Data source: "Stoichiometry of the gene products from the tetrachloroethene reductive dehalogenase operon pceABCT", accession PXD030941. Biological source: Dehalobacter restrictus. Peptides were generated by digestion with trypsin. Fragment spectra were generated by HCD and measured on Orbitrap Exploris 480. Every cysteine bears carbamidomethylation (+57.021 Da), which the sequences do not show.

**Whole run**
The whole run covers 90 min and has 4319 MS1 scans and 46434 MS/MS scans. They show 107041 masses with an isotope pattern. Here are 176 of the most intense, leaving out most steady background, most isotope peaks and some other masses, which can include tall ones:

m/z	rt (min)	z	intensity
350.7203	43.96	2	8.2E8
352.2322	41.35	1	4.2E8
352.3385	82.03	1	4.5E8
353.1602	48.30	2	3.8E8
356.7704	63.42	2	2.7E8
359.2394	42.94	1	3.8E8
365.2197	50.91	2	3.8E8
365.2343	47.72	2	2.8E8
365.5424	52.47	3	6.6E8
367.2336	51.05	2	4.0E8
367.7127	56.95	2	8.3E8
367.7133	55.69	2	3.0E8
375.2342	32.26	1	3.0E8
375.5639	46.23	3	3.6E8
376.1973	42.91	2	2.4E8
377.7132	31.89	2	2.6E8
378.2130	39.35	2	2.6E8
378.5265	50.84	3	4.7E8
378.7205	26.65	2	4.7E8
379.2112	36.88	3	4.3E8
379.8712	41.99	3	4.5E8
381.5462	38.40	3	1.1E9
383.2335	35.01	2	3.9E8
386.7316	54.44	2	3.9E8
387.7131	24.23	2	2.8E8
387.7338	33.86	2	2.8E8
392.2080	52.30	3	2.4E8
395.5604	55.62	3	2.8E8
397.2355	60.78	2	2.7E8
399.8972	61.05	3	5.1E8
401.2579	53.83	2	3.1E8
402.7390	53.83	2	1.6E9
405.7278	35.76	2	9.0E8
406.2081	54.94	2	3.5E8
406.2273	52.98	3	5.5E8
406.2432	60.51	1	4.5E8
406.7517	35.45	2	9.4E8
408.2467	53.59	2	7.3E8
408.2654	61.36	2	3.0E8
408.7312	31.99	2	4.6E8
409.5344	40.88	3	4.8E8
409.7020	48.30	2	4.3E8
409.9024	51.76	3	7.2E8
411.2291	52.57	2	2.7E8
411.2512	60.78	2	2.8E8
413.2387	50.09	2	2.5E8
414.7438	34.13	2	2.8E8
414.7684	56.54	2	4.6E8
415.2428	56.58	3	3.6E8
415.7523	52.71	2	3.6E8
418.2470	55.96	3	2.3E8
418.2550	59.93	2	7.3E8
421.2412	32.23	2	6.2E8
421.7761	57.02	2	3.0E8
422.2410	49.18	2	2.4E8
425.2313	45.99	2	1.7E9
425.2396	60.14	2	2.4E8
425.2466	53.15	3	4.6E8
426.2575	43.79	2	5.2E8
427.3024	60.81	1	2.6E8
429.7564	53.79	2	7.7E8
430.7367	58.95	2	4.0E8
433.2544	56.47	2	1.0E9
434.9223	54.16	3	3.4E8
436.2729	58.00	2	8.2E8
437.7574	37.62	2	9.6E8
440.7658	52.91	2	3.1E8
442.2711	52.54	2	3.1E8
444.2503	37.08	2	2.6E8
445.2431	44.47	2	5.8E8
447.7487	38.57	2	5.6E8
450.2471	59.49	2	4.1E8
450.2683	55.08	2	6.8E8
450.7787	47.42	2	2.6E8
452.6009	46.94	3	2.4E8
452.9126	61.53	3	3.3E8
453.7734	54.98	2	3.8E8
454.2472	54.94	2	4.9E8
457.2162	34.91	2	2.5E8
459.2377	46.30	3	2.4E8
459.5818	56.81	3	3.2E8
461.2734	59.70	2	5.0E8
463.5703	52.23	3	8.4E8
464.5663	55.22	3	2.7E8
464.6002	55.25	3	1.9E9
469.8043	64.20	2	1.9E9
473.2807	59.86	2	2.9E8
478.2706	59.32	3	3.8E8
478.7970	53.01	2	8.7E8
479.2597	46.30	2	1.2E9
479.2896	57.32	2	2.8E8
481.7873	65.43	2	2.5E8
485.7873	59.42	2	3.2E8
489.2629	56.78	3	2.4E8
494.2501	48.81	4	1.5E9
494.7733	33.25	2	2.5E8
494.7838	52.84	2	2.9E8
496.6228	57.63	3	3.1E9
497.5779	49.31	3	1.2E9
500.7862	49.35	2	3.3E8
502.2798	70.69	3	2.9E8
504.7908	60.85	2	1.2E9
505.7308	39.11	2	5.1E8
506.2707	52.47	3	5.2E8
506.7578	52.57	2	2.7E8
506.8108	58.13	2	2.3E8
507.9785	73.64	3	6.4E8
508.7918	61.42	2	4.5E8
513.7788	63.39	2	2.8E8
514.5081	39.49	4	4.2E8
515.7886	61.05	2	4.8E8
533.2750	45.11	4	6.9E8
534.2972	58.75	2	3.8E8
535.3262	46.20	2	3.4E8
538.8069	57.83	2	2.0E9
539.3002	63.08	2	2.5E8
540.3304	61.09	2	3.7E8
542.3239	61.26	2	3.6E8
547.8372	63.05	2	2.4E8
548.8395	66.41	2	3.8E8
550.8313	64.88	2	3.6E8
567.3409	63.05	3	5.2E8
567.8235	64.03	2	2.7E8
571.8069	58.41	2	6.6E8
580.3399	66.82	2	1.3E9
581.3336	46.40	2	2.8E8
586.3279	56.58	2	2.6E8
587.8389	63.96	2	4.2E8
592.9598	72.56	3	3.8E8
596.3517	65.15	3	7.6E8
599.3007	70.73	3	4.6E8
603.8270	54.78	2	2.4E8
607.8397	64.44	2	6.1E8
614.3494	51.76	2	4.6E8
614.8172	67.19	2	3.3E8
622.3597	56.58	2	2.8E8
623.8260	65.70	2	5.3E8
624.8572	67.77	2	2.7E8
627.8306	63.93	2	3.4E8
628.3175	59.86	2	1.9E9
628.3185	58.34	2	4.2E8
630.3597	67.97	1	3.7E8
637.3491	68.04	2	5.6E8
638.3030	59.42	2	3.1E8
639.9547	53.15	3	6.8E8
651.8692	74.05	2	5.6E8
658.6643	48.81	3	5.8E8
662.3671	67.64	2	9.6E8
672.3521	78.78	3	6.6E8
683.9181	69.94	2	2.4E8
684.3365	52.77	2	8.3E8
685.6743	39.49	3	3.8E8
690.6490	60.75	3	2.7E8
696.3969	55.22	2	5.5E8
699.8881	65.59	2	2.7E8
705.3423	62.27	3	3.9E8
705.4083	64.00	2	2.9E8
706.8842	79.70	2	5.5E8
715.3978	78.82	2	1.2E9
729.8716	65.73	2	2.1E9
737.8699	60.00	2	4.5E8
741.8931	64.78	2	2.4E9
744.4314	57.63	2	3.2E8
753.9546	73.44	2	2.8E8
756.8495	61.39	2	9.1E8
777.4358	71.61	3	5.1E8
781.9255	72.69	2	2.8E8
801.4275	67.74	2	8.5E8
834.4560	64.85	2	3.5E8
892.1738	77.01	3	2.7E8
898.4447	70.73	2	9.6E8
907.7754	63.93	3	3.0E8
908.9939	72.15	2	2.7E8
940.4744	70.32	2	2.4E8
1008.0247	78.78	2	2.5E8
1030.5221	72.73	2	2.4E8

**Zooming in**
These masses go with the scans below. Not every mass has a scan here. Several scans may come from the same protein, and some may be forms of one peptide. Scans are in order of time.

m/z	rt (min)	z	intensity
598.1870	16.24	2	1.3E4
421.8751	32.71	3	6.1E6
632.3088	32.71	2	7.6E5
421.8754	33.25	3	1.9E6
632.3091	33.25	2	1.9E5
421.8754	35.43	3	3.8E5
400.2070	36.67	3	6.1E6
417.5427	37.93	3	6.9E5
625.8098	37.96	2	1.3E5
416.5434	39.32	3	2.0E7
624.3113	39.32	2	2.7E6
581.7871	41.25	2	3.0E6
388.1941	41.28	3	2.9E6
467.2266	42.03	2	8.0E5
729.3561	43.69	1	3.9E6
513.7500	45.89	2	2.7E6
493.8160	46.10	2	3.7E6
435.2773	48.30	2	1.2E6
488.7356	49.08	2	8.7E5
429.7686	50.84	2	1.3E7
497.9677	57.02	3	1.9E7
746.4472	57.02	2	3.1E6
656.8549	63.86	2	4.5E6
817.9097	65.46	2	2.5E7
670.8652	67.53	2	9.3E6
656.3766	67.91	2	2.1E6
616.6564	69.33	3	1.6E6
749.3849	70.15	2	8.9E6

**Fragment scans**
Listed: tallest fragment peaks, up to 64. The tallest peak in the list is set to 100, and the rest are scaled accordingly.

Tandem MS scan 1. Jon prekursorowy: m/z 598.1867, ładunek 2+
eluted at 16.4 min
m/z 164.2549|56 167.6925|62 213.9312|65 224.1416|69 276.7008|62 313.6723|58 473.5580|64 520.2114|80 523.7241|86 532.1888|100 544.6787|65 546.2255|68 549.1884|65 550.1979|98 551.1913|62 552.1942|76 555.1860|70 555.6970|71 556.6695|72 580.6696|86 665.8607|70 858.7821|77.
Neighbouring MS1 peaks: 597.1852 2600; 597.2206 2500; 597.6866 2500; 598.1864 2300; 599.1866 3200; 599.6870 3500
Likeliest peptide: unassigned

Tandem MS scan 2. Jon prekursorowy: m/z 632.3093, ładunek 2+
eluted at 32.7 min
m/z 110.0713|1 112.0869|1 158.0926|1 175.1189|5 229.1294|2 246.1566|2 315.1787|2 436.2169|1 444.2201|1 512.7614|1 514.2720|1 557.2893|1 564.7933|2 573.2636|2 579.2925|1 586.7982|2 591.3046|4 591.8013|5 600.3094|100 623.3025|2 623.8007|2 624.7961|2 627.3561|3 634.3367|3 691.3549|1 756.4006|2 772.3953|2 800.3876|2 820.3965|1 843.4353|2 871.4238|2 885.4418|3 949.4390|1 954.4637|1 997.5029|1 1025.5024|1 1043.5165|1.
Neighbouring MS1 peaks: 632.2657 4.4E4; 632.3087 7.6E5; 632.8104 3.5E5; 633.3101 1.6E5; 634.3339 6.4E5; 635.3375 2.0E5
Likeliest peptide: ASREELNAM[Oxidation]AR - secure
From: ATPase (GQ588_05535, A0A857DIX7)
What each peak is: 112.0869 Imm-R-NH3; 158.0926 y1-NH3; 175.1189 y1; 229.1294 y2-NH3; 246.1566 y2; 315.1787 b3; 436.2169 b8(2+); 444.2201 b4; 514.2720 y5-CH4SO; 573.2636 b5; 600.3094 precursor-CH4SO(2+); 623.3025 precursor-H2O(2+); 623.8007 precursor-NH3(2+); 627.3561 y6-CH4SO; 691.3549 y6; 756.4006 y7-CH4SO; 772.3953 a7; 800.3876 b7; 820.3965 y7; 843.4353 a8; 871.4238 b8; 885.4418 y8-CH4SO; 949.4390 y8; 954.4637 b9-CH4SO; 1025.5024 b10-CH4SO

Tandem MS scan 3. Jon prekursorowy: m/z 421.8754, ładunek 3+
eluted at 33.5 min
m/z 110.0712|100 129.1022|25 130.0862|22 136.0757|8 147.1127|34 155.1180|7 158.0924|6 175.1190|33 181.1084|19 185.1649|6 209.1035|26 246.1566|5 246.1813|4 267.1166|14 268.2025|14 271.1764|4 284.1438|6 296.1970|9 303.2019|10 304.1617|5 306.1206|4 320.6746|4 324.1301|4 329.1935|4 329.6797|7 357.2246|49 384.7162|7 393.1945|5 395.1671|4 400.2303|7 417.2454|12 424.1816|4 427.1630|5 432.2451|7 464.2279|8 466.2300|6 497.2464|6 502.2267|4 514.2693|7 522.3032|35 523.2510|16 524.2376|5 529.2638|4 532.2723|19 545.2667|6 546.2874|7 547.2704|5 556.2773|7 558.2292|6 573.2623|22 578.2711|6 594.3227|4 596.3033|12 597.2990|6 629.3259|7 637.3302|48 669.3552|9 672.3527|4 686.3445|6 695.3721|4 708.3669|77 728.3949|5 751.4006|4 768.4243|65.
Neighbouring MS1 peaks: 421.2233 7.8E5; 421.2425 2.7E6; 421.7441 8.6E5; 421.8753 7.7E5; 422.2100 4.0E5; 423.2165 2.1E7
The same neutral mass as scan 2, in a different charge state. Shared peaks include scan 2's b5, y1 and y2.
Likeliest peptide: ASREELNAM[Oxidation]AR - probable
From: ATPase (GQ588_05535, A0A857DIX7)
What each peak is: 158.0924 b3(2+); 175.1190 y1; 246.1566 y2; 329.1935 y3-CH4SO; 393.1945 y3; 400.2303 y4-CH4SO; 464.2279 y4; 514.2693 y5-CH4SO; 545.2667 a5; 573.2623 b5; 578.2711 y5; 686.3445 b6

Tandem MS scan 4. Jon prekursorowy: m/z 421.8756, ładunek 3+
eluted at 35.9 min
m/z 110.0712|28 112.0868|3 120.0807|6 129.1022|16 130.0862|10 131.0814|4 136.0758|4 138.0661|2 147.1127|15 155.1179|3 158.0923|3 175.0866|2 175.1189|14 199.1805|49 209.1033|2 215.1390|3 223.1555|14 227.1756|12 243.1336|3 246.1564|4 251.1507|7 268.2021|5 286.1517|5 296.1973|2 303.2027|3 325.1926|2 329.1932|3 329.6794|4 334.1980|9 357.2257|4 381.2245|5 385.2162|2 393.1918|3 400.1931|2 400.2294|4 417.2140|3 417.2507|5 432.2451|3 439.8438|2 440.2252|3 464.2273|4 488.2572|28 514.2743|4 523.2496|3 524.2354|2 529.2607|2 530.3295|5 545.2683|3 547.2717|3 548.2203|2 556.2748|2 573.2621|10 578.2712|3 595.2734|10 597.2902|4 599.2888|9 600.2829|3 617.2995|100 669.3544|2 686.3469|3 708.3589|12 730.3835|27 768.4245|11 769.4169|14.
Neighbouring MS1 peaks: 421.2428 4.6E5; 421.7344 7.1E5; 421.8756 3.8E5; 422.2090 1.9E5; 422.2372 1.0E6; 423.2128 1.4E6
The same precursor as scan 3, but 2 min later. The peaks in common include scan 3's b3(2+), b5, b6, y1, y2, y3, y4 and y5.
Likeliest peptide: ASREELNAM[Oxidation]AR - probable
From: ATPase (GQ588_05535, A0A857DIX7)
What each peak is: 112.0868 Imm-R-NH3; 131.0814 a2; 158.0923 b3(2+); 175.1189 y1; 246.1564 y2; 329.1932 y3-CH4SO; 393.1918 y3; 400.2294 y4-CH4SO; 464.2273 y4; 514.2743 y5-CH4SO; 545.2683 a5; 573.2621 b5; 578.2712 y5; 686.3469 b6

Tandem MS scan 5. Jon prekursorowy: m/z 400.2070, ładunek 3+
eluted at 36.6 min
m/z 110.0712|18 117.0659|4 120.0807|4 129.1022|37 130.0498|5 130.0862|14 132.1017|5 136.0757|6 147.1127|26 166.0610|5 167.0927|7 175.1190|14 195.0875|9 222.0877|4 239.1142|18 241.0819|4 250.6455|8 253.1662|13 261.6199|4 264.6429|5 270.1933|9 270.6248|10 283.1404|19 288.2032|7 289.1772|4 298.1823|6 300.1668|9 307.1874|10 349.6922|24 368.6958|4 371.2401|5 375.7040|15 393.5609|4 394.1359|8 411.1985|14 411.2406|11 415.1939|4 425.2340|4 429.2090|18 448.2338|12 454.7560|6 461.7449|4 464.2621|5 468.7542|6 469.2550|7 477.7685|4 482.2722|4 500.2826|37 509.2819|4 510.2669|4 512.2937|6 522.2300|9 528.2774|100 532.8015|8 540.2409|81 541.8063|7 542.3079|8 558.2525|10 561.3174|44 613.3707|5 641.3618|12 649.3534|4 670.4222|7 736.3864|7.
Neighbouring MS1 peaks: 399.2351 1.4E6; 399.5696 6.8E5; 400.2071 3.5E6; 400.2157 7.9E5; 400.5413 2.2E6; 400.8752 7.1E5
Likeliest peptide: no peptide assigned

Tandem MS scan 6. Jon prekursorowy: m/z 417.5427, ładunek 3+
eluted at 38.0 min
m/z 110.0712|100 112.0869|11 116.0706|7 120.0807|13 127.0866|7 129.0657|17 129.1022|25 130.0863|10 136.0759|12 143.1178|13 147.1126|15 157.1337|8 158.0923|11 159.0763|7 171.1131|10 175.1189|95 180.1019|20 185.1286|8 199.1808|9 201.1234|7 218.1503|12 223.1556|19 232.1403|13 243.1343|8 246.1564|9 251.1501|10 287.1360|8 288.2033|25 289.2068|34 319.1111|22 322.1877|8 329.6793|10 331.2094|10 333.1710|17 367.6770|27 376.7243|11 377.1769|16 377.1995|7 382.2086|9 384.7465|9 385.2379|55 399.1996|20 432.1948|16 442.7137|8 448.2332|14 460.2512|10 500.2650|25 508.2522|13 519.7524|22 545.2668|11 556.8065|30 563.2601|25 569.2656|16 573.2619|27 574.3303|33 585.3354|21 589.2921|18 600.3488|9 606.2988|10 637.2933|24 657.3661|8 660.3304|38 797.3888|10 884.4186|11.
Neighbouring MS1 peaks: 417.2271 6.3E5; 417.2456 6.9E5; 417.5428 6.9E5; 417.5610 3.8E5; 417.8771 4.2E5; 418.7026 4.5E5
Likeliest peptide: ASREELN[Deamidated]AMAR picked at isotope +2 - probable
From: ATPase (GQ588_05535, A0A857DIX7)
What each peak is: 112.0869 Imm-R-NH3; 158.0923 b3(2+); 159.0763 b2; 175.1189 y1; 246.1564 y2; 287.1360 b5(2+); 377.1995 y3; 448.2332 y4; 545.2668 a5; 563.2601 y5; 573.2619 b5

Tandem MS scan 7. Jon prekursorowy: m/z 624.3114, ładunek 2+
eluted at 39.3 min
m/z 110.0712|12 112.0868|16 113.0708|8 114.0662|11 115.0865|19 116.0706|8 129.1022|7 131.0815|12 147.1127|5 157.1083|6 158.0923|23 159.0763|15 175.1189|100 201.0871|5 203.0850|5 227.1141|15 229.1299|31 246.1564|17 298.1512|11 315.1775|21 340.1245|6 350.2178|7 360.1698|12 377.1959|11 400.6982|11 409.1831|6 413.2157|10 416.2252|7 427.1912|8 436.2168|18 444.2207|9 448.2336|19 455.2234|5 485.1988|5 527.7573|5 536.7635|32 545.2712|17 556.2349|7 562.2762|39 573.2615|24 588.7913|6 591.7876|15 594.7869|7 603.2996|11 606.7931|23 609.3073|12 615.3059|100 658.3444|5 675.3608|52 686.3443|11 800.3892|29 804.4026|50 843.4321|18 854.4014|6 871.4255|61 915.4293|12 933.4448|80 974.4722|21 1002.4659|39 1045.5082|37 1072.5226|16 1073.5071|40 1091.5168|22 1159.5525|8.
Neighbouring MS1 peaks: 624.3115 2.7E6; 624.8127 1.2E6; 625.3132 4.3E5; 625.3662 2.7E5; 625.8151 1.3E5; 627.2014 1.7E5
Relative to scan 2, the neutral mass is about 16.00 Da lighter. Recurring here: that scan's b3, b4, b5, b7, b8, b8(2+), y1 and y2. Shifted by that mass: that scan's y6 to 675.3608, y7 to 804.4026, y8 to 933.4448.
Likeliest peptide: ASREELNAMAR - secure
From: ATPase (GQ588_05535, A0A857DIX7)
What each peak is: 112.0868 Imm-R-NH3; 131.0815 a2; 157.1083 y1-H2O; 158.0923 y1-NH3; 159.0763 b2; 175.1189 y1; 203.0850 int(AM); 229.1299 y2-NH3; 246.1564 y2; 298.1512 b3-NH3; 315.1775 b3; 360.1698 y3-NH3; 377.1959 y3; 400.6982 b7(2+); 416.2252 a4; 427.1912 b4-NH3; 436.2168 b8(2+); 444.2207 b4; 448.2336 y4; 536.7635 y9-NH3(2+); 545.2712 y9(2+); 556.2349 b5-NH3; 562.2762 y5; 573.2615 b5; 588.7913 y10(2+); 615.3059 precursor-H2O(2+); 675.3608 y6; 686.3443 b6; 800.3892 b7; 804.4026 y7; 843.4321 a8; 854.4014 b8-NH3; 871.4255 b8; 915.4293 y8-H2O; 933.4448 y8; 974.4722 a9; 1002.4659 b9; 1045.5082 a10; 1072.5226 y9-NH3; 1073.5071 b10; 1159.5525 y10-NH3

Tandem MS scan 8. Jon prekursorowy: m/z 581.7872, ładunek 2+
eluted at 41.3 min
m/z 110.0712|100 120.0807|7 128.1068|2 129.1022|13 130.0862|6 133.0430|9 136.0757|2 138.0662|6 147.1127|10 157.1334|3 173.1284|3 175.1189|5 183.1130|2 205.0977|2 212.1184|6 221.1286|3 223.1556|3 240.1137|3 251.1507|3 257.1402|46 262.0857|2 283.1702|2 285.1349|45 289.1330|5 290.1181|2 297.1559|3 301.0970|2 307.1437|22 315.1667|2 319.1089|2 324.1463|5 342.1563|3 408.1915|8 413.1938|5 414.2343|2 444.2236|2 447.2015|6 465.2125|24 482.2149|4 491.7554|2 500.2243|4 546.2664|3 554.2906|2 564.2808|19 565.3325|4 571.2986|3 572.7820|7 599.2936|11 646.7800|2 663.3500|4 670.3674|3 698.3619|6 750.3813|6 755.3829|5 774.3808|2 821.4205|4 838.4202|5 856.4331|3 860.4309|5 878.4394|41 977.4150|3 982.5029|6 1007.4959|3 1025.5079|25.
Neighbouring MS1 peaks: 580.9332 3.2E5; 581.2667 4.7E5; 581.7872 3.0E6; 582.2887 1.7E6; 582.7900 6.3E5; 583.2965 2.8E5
Likeliest peptide: HFGASVVGTCK - secure
From: Reductive dehalogenase (GQ588_10330, A0A857DKG8)
What each peak is: 110.0712 Imm-H; 120.0807 Imm-F; 129.1022 y1-H2O; 130.0862 y1-NH3; 133.0430 Imm-C(cam); 147.1127 y1; 205.0977 int(FG); 257.1402 a2; 262.0857 int(TC); 285.1349 b2; 289.1330 y2-H2O; 290.1181 y2-NH3; 301.0970 int(GTC-H2O); 307.1437 y2; 315.1667 int(GASV); 319.1089 int(GTC); 324.1463 b3-H2O; 342.1563 b3; 408.1915 y3; 413.1938 b4; 447.2015 y4-H2O; 465.2125 y4; 482.2149 b5-H2O; 500.2243 b5; 546.2664 y5-H2O; 564.2808 y5; 571.2986 a6; 572.7820 precursor-H2O(2+); 599.2936 b6; 663.3500 y6; 670.3674 a7; 698.3619 b7; 750.3813 y7; 755.3829 b8; 821.4205 y8; 838.4202 b9-H2O; 856.4331 b9; 860.4309 y9-H2O; 878.4394 y9; 1007.4959 y10-H2O; 1025.5079 y10

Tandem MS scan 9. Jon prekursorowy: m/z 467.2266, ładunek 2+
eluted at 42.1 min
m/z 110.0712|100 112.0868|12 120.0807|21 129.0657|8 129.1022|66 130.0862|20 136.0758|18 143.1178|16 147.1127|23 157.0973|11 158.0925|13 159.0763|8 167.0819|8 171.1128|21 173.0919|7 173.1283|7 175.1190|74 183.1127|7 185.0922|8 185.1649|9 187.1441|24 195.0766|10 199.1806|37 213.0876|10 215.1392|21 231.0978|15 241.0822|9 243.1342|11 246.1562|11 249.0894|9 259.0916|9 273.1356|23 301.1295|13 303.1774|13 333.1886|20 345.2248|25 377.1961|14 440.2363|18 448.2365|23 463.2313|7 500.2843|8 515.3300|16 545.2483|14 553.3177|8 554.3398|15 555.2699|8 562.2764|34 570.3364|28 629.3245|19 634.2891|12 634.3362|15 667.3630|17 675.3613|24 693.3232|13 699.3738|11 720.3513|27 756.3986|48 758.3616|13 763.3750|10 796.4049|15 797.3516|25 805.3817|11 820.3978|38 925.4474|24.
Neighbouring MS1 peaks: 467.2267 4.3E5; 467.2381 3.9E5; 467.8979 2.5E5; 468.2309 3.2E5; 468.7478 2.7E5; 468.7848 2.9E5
Relative to scan 7, the neutral mass is about 314.17 Da lighter. Shared peaks include that scan's y1, y2, y3, y4, y5 and y6. Moved by the same mass: scan 7's b5 to 259.0916 (b2 here).
Likeliest peptide: EELNAMAR - secure
From: ATPase (GQ588_05535, A0A857DIX7)
What each peak is: 112.0868 Imm-R-NH3; 158.0925 y1-NH3; 175.1190 y1; 231.0978 a2; 241.0822 b2-H2O; 246.1562 y2; 259.0916 b2; 377.1961 y3; 448.2365 y4; 545.2483 y5-NH3; 562.2764 y5; 675.3613 y6
Probable co-eluting peptide: LITM[Oxidation]EENLHQR (3+, m/z 467.24): 303.1774 y2; 440.2363 y3; 553.3177 y4; 667.3630 y5; 796.4049 y6; 925.4474 y7

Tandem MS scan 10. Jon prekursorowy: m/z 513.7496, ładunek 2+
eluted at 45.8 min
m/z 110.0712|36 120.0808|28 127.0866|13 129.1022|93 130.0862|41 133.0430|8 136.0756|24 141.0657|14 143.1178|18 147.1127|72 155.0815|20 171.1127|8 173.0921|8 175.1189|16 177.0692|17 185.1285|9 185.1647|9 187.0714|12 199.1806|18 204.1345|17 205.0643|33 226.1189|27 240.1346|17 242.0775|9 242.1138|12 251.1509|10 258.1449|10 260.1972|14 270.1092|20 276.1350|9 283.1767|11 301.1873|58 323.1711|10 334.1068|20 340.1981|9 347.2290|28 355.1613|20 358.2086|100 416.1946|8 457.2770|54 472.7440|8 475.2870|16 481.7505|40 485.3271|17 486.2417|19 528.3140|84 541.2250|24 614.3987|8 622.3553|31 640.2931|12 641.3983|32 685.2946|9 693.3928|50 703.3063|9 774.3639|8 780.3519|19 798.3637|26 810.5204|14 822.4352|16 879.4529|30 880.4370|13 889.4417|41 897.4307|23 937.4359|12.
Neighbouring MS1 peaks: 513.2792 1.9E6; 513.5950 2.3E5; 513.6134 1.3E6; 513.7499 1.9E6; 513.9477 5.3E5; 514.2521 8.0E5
Likeliest peptide: M[Oxidation]GEAFQSIK - secure
From: ATPase (GQ588_05535, A0A857DIX7)
What each peak is: 120.0808 Imm-F; 129.1022 y1-H2O; 130.0862 y1-NH3; 141.0657 b2-CH4SO; 147.1127 y1; 177.0692 a2; 205.0643 b2; 260.1972 y2; 270.1092 b3-CH4SO; 334.1068 b3; 347.2290 y3; 457.2770 y4-H2O; 475.2870 y4; 481.7505 precursor-CH4SO(2+); 622.3553 y5; 693.3928 y6; 703.3063 b7-CH4SO; 822.4352 y7; 879.4529 y8
Probable co-eluting peptide: EKPQEGEVIAVGPGK (3+, m/z 513.28): 204.1345 y2; 258.1449 b2; 301.1873 y3; 358.2086 y4; 528.3140 y6; 641.3983 y7; 798.3637 b7; 897.4307 b8

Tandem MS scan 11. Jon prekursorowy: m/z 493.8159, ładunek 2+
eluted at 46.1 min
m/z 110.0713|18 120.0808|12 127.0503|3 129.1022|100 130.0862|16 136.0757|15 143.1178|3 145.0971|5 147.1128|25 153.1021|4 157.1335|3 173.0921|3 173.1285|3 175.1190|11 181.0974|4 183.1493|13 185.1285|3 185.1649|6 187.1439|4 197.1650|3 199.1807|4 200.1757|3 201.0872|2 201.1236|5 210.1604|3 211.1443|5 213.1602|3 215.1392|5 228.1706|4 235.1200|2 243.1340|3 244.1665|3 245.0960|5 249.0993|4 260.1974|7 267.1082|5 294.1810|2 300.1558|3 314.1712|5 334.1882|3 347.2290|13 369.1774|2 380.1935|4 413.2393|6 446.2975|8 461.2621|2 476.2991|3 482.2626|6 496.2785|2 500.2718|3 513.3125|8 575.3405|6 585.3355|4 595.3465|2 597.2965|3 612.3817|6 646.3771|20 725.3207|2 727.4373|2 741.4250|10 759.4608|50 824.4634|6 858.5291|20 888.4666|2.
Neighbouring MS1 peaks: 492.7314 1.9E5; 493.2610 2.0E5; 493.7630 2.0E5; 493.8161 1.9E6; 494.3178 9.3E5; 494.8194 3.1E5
Likeliest peptide: KVIAEVSLK - secure
From: Sulfur carrier protein FdhD (fdhD, A0A857DJ45)
What each peak is: 129.1022 y1-H2O; 130.0862 y1-NH3; 147.1128 y1; 200.1757 a2; 210.1604 b2-H2O; 211.1443 b2-NH3; 215.1392 y4-NH3(2+); 228.1706 b2; 260.1974 y2; 300.1558 int(AEV); 314.1712 int(IAE); 347.2290 y3; 413.2393 int(VIAE); 446.2975 y4; 575.3405 y5; 646.3771 y6; 727.4373 b7; 759.4608 y7; 858.5291 y8

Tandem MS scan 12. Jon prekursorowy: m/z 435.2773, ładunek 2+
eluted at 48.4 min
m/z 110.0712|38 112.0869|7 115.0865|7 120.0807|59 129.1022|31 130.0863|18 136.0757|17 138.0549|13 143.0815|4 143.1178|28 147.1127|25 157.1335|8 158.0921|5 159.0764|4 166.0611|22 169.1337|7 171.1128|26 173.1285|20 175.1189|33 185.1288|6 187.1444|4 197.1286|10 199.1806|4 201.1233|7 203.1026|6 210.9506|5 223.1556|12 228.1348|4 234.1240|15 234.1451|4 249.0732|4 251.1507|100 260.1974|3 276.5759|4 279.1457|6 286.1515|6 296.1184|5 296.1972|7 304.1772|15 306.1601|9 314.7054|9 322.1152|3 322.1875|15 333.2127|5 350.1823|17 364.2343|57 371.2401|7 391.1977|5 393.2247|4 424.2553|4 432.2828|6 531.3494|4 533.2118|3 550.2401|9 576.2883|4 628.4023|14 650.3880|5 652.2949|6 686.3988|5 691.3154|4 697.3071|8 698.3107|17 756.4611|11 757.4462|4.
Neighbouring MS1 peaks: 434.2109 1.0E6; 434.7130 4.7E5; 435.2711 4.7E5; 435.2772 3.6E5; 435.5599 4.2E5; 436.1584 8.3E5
Likeliest peptide: LGAPVVVSK - secure
From: Sulfur carrier protein FdhD (fdhD, A0A857DJ45)
What each peak is: 129.1022 y1-H2O; 130.0863 y1-NH3; 143.1178 a2; 147.1127 y1; 171.1128 b2; 234.1451 y2; 314.7054 y6(2+); 333.2127 y3; 432.2828 y4; 531.3494 y5; 628.4023 y6; 756.4611 y8

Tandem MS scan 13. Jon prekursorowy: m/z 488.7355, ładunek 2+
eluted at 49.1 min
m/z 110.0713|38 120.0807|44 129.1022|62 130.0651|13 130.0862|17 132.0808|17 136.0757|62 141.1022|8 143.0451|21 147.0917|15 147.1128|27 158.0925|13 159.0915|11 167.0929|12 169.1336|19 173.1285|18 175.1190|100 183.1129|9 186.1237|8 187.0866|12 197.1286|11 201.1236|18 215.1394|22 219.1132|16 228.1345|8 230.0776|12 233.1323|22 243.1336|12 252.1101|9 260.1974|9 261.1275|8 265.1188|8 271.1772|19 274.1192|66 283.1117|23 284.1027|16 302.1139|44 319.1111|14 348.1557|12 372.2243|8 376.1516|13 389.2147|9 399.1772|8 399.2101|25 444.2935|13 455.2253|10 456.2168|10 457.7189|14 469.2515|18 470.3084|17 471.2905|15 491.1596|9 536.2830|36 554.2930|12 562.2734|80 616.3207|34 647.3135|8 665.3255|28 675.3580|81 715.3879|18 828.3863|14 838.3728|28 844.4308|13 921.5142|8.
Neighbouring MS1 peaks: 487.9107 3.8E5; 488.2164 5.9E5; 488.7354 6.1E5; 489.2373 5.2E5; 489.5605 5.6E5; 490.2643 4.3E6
Likeliest peptide: DWLYSHR - uncertain
From: Reductive dehalogenase (GQ588_10330, A0A857DKG8), if the peptide is right
What each peak is: 110.0713 Imm-H; 136.0757 Imm-Y; 158.0925 y1-NH3; 159.0915 Imm-W; 175.1190 y1; 274.1192 a2; 284.1027 b2-H2O; 302.1139 b2; 399.2101 y3; 562.2734 y4; 675.3580 y5
Probable co-eluting peptide: M[Oxidation]YEFVDR (2+, m/z 488.22): 389.2147 y3; 536.2830 y4; 665.3255 y5; 828.3863 y6

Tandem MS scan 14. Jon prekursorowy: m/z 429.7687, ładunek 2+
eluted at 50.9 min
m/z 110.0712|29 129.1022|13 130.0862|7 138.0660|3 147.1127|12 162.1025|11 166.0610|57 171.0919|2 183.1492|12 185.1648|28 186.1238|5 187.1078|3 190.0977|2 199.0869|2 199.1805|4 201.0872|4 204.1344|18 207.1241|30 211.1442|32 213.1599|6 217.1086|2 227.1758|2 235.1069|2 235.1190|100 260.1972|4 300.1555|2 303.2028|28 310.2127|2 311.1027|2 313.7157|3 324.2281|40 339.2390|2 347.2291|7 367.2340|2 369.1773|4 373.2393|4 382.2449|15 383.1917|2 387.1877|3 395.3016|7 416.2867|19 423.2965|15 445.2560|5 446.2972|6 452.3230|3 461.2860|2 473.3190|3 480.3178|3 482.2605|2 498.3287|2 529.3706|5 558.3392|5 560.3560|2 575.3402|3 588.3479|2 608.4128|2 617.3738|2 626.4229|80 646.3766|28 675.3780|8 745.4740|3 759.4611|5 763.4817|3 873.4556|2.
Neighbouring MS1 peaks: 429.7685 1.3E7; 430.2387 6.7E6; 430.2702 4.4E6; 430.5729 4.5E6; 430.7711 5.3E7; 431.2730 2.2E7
Compared with scan 11, the neutral mass is about 128.09 Da lighter. Shared peaks include that scan's y1, y2, y3, y4, y5, y6 and y7.
Likeliest peptide: VIAEVSLK - probable
From: Sulfur carrier protein FdhD (fdhD, A0A857DJ45)
What each peak is: 129.1022 y1-H2O; 130.0862 y1-NH3; 147.1127 y1; 185.1648 a2; 213.1599 b2; 260.1972 y2; 347.2291 y3; 446.2972 y4; 575.3402 y5; 646.3766 y6; 759.4611 y7

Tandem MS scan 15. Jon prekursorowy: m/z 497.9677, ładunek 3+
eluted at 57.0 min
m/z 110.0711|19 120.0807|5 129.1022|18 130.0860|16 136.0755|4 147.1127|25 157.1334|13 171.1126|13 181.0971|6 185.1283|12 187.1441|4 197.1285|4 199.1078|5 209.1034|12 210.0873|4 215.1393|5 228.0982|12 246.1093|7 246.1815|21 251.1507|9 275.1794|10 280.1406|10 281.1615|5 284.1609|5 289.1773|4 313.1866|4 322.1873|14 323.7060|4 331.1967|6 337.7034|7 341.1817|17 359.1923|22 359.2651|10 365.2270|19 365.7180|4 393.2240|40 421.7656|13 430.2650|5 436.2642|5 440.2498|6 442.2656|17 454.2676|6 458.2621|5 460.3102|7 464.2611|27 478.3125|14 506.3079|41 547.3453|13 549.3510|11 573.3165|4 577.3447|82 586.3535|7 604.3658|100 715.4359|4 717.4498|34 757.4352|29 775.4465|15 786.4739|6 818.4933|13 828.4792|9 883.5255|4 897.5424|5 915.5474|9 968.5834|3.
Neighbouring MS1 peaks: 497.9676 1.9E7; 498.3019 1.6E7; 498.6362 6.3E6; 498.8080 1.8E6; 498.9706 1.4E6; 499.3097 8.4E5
Likeliest peptide: LAAHLAPTLGSTLVK - secure
From: Reductive dehalogenase (GQ588_10330, A0A857DKG8)
What each peak is: 110.0711 Imm-H; 129.1022 y1-H2O; 130.0860 y1-NH3; 147.1127 y1; 157.1334 a2; 171.1126 int(LG); 181.0971 int(PT-H2O); 185.1283 b2; 187.1441 int(TL-CO); 197.1285 int(TL-H2O); 199.1078 int(PT); 209.1034 int(AH); 215.1393 int(TL); 228.0982 int(GST-H2O); 246.1093 int(GST); 246.1815 y2; 251.1507 int(HL); 280.1406 int(AAH); 289.1773 b6(2+); 322.1873 int(AHL); 337.7034 b7(2+); 359.1923 int(TLGS); 359.2651 y3; 365.2270 a4; 393.2240 b4; 460.3102 y4; 478.3125 a5; 506.3079 b5; 547.3453 y5; 549.3510 a6; 577.3447 b6; 586.3535 y6-H2O; 604.3658 y6; 717.4498 y7; 757.4352 b8-H2O; 775.4465 b8; 818.4933 y8; 897.5424 y9-H2O; 915.5474 y9; 968.5834 y10-H2O

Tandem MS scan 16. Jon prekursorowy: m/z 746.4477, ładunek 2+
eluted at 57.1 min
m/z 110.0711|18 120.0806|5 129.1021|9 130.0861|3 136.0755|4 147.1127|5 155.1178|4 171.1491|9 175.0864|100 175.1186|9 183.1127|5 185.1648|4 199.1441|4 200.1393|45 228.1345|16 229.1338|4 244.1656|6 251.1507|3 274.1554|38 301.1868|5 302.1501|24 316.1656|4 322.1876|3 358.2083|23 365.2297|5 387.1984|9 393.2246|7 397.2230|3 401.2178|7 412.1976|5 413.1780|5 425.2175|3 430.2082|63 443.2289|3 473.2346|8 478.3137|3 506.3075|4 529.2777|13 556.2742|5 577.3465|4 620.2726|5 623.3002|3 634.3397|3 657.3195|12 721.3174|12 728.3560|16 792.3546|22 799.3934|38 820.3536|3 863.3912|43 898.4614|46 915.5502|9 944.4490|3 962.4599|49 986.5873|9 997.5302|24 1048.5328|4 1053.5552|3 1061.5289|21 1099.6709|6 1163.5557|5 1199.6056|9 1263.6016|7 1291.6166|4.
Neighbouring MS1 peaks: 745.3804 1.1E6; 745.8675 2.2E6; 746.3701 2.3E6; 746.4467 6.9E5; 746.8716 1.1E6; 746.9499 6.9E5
Same neutral mass as scan 15, in a different charge state and at about the same time. Recurring here: that scan's b4, b5, b6, y1 and y9.
Likeliest peptide: LAAHLAPTLGSTLVK - probable
From: Reductive dehalogenase (GQ588_10330, A0A857DKG8)
What each peak is: 110.0711 Imm-H; 129.1021 y1-H2O; 130.0861 y1-NH3; 147.1127 y1; 365.2297 a4; 393.2246 b4; 478.3137 a5; 506.3075 b5; 577.3465 b6; 915.5502 y9; 986.5873 y10; 1099.6709 y11

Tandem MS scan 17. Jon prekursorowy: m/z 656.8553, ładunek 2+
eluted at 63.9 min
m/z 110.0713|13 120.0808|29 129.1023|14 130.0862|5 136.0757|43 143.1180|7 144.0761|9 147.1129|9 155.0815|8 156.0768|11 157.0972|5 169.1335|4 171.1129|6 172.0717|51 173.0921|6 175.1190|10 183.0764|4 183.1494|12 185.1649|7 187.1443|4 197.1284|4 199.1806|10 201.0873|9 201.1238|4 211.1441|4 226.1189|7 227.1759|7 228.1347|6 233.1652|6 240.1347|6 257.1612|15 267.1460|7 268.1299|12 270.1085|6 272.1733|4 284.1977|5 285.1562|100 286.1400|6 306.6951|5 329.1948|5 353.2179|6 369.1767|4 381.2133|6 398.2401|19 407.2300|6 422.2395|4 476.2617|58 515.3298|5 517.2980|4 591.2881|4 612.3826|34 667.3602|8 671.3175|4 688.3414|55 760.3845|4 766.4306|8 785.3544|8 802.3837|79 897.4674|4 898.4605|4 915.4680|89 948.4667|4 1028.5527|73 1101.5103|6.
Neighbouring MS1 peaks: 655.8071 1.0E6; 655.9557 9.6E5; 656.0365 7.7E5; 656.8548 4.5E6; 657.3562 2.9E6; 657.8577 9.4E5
Likeliest peptide: NGLLINPDFGPR - secure
From: Reductive dehalogenase (GQ588_10330, A0A857DKG8)
What each peak is: 120.0808 Imm-F; 143.1180 int(GL-CO); 144.0761 a2; 155.0815 int(GP); 171.1129 int(GL); 172.0717 b2; 175.1190 y1; 199.1806 int(LL-CO); 227.1759 int(LL); 228.1347 int(IN); 257.1612 a3; 267.1460 b3-H2O; 268.1299 b3-NH3; 272.1733 y2; 284.1977 int(GLL); 285.1562 b3; 329.1948 y3; 381.2133 b4-NH3; 398.2401 b4; 476.2617 y4; 591.2881 y5; 671.3175 y6-NH3; 688.3414 y6; 785.3544 y7-NH3; 802.3837 y7; 915.4680 y8; 1028.5527 y9
Probable co-eluting peptide: MLHTLAVMVENDPGVLAR (3+, m/z 656.02): 515.3298 y5; 612.3826 y6; 667.3602 b6; 766.4306 b7; 897.4674 b8

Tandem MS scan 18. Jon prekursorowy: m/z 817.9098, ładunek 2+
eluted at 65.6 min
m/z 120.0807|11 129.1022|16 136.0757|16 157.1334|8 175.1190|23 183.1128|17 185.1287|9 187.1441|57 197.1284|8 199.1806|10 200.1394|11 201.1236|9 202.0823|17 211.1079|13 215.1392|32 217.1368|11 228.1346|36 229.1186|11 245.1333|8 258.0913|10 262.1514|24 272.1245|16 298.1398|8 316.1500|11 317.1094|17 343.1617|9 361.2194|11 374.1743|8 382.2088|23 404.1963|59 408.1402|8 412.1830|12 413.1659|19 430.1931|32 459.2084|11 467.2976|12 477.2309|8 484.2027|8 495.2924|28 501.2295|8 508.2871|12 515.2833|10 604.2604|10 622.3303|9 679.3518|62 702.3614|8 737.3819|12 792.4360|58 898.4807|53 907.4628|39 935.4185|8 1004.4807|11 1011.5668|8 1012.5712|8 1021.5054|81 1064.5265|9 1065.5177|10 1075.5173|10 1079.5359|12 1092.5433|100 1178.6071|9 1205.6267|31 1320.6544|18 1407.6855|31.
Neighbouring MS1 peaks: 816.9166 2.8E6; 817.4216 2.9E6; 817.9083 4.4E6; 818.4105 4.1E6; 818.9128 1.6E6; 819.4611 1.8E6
Likeliest peptide: LNSDLANDLGNFVSR - secure
What each peak is: 120.0807 Imm-F; 157.1334 int(LA-CO); 175.1190 y1; 185.1287 int(LA); 200.1394 a2; 201.1236 int(DL-CO); 202.0823 int(NS); 211.1079 b2-NH3; 228.1346 b2; 229.1186 int(DL); 262.1514 y2; 298.1398 b3-NH3; 316.1500 int(SDL); 317.1094 int(NSD); 343.1617 int(NDL); 361.2194 y3; 412.1830 b4-H2O; 413.1659 b4-NH3; 430.1931 b4; 508.2871 y4; 622.3303 y5; 679.3518 y6; 792.4360 y7; 907.4628 y8; 1004.4807 y9-NH3; 1021.5054 y9; 1075.5173 y10-NH3; 1092.5433 y10; 1205.6267 y11; 1320.6544 y12; 1407.6855 y13
Probable co-eluting peptide: GVDLAVNEVFISDGAK (2+, m/z 817.43): 272.1245 b3; 477.2309 y5; 737.3819 y7; 1079.5359 y10; 1178.6071 y11

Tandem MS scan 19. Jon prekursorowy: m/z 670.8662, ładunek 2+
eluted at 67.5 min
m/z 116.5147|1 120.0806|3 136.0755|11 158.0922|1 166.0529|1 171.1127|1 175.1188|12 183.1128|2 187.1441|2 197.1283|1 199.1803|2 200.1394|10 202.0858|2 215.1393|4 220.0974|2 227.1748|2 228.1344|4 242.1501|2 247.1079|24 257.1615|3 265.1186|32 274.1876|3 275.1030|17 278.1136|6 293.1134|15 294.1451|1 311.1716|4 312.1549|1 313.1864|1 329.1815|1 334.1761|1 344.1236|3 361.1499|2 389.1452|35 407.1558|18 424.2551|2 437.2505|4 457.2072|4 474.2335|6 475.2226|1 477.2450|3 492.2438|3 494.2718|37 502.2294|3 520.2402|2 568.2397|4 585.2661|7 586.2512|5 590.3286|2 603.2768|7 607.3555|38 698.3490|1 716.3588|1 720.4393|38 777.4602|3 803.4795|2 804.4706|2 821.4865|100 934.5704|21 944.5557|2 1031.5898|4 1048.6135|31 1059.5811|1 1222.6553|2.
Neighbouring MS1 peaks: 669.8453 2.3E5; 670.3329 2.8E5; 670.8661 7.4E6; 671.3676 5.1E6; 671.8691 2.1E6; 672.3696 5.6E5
Likeliest peptide: EYNITLLGYVR - secure
From: Sulfur carrier protein FdhD (fdhD, A0A857DJ45)
What each peak is: 136.0755 Imm-Y; 158.0922 y1-NH3; 171.1127 int(LG); 175.1188 y1; 187.1441 int(IT-CO); 197.1283 int(IT-H2O); 199.1803 int(LL-CO); 200.1394 int(NI-CO); 215.1393 int(IT); 227.1748 int(LL); 228.1344 int(NI); 257.1615 y2-NH3; 265.1186 a2; 274.1876 y2; 275.1030 b2-H2O; 278.1136 int(YN); 293.1134 b2; 311.1716 int(NIT-H2O); 329.1815 int(NIT); 334.1761 int(LGY); 389.1452 b3-H2O; 407.1558 b3; 437.2505 y3; 477.2450 y4-NH3; 492.2438 a4; 494.2718 y4; 502.2294 b4-H2O; 520.2402 b4; 590.3286 y5-NH3; 603.2768 b5-H2O; 607.3555 y5; 716.3588 b6-H2O; 720.4393 y6; 803.4795 y7-H2O; 821.4865 y7; 934.5704 y8; 1031.5898 y9-NH3; 1048.6135 y9

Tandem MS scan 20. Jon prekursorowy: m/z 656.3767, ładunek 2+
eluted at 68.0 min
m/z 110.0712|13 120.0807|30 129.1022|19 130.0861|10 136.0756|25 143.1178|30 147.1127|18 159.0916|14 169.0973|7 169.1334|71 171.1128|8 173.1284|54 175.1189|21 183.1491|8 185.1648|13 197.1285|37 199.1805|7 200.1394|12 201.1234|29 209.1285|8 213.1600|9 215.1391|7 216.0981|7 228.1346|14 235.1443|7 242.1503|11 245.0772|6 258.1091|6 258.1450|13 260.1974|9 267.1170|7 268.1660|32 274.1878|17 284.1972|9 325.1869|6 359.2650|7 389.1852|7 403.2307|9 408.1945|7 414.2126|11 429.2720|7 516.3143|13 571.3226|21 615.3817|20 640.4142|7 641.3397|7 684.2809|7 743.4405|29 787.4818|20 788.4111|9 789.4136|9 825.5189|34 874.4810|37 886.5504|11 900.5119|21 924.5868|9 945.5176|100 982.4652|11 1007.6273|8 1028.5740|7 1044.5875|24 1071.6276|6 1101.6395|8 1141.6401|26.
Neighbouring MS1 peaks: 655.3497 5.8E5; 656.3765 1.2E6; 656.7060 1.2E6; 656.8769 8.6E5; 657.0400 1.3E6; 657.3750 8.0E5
Likeliest peptide: GIPVAMQVLEVR - secure
From: Cobalt-precorrin-5B C(1)-methyltransferase (cbiD, A0A857DN51)
What each peak is: 143.1178 a2; 171.1128 b2; 175.1189 y1; 268.1660 b3; 274.1878 y2; 403.2307 y3; 516.3143 y4; 571.3226 y10(2+); 615.3817 y5; 743.4405 y6; 874.4810 y7; 945.5176 y8; 1044.5875 y9; 1141.6401 y10
Probable co-eluting peptide: TVGLIVDELQGQQEVVIK (3+, m/z 656.71): 147.1127 y1; 201.1234 b2; 258.1450 b3; 260.1974 y2; 359.2650 y3; 900.5119 y8; 1028.5740 y9

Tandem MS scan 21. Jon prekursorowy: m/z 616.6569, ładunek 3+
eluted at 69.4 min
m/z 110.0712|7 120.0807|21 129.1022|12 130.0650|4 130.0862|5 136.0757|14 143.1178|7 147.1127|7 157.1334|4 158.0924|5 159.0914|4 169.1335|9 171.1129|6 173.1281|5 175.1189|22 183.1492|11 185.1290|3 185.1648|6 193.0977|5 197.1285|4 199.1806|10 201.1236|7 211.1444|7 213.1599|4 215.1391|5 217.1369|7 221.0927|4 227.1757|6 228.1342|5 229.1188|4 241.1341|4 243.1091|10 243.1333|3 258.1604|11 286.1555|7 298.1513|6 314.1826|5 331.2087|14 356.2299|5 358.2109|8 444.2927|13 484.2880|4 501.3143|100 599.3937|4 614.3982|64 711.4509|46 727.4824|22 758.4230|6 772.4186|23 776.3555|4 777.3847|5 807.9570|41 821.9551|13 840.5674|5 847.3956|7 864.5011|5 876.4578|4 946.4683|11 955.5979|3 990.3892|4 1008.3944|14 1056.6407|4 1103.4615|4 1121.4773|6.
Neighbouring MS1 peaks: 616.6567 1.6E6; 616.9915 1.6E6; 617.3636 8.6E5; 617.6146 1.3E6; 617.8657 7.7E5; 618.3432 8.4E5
Likeliest peptide: unknown

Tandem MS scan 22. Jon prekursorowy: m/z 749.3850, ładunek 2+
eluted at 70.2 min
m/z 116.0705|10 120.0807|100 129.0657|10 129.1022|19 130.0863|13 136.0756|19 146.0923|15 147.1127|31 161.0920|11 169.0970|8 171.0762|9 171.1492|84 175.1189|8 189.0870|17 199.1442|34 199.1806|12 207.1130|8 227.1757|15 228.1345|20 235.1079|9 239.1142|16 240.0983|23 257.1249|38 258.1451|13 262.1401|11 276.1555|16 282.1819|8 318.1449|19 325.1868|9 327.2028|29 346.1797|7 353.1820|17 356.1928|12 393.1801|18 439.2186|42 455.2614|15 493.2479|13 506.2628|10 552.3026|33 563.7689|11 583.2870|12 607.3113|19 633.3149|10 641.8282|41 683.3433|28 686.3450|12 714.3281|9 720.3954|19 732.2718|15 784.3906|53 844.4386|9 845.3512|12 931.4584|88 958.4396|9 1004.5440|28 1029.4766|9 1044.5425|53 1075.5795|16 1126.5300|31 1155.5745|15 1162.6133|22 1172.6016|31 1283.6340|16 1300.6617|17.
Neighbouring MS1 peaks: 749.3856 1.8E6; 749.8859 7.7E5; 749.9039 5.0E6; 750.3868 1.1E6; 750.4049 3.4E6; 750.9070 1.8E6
Likeliest peptide: STFSAGNILTIMDK - secure
From: Sulfur carrier protein FdhD (fdhD, A0A857DJ45)
What each peak is: 120.0807 Imm-F; 129.1022 y1-H2O; 130.0863 y1-NH3; 147.1127 y1; 161.0920 a2; 171.0762 b2-H2O; 189.0870 b2; 262.1401 y2; 318.1449 b3-H2O; 346.1797 int(TIM); 356.1928 int(AGNI); 393.1801 y3; 506.2628 y4; 607.3113 y5; 720.3954 y6; 1004.5440 y9; 1075.5795 y10; 1162.6133 y11

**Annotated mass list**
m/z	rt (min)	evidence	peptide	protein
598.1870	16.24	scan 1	unknown	-
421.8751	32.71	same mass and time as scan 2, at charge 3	ASREELNAM[Oxidation]AR	ATPase (A0A857DIX7)
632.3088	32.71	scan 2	ASREELNAM[Oxidation]AR	ATPase (A0A857DIX7)
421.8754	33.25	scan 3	ASREELNAM[Oxidation]AR	ATPase (A0A857DIX7)
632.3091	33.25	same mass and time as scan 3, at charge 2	ASREELNAM[Oxidation]AR	ATPase (A0A857DIX7)
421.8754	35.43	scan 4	ASREELNAM[Oxidation]AR	ATPase (A0A857DIX7)
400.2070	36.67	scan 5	unknown	-
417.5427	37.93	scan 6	ASREELN[Deamidated]AMAR picked at isotope +2	ATPase (A0A857DIX7)
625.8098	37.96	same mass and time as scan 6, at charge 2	ASREELN[Deamidated]AMAR picked at isotope +2	ATPase (A0A857DIX7)
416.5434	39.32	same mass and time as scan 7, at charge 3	ASREELNAMAR	ATPase (A0A857DIX7)
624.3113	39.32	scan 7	ASREELNAMAR	ATPase (A0A857DIX7)
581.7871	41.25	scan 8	HFGASVVGTCK	Reductive dehalogenase (A0A857DKG8)
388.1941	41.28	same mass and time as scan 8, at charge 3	HFGASVVGTCK	Reductive dehalogenase (A0A857DKG8)
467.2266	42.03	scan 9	EELNAMAR	ATPase (A0A857DIX7)
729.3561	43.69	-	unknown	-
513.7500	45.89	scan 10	M[Oxidation]GEAFQSIK	ATPase (A0A857DIX7)
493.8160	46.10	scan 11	KVIAEVSLK	fdhD
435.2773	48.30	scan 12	LGAPVVVSK	fdhD
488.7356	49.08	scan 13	DWLYSHR (uncertain)	Reductive dehalogenase (A0A857DKG8), if the peptide is right
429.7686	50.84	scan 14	VIAEVSLK	fdhD
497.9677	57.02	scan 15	LAAHLAPTLGSTLVK	Reductive dehalogenase (A0A857DKG8)
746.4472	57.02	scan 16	LAAHLAPTLGSTLVK	Reductive dehalogenase (A0A857DKG8)
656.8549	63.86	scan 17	NGLLINPDFGPR	Reductive dehalogenase (A0A857DKG8)
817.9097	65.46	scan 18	LNSDLANDLGNFVSR	-
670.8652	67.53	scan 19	EYNITLLGYVR	fdhD
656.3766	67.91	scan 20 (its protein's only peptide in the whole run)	GIPVAMQVLEVR	cbiD (rests on one peptide)
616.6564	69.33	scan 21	unknown	-
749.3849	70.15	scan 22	STFSAGNILTIMDK	fdhD

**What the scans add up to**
- Scans 2, 3, 4, 6, 7, 9 and 10: 3 peptides of ATPase (GQ588_05535, A0A857DIX7). These scans cover residues 132-151 of its 162 residues.
- Scans 8, 15, 16 and 17: 3 peptides of Reductive dehalogenase (GQ588_10330, A0A857DKG8). These scans cover residues 162-172, 310-321 and 422-436 of its 464 residues. Scan 13 may belong here too.
- Scans 11, 12, 14, 19 and 22: 5 peptides of Sulfur carrier protein FdhD (fdhD, A0A857DJ45). These scans cover residues 33-41, 136-149, 224-232 and 245-255 of its 274 residues.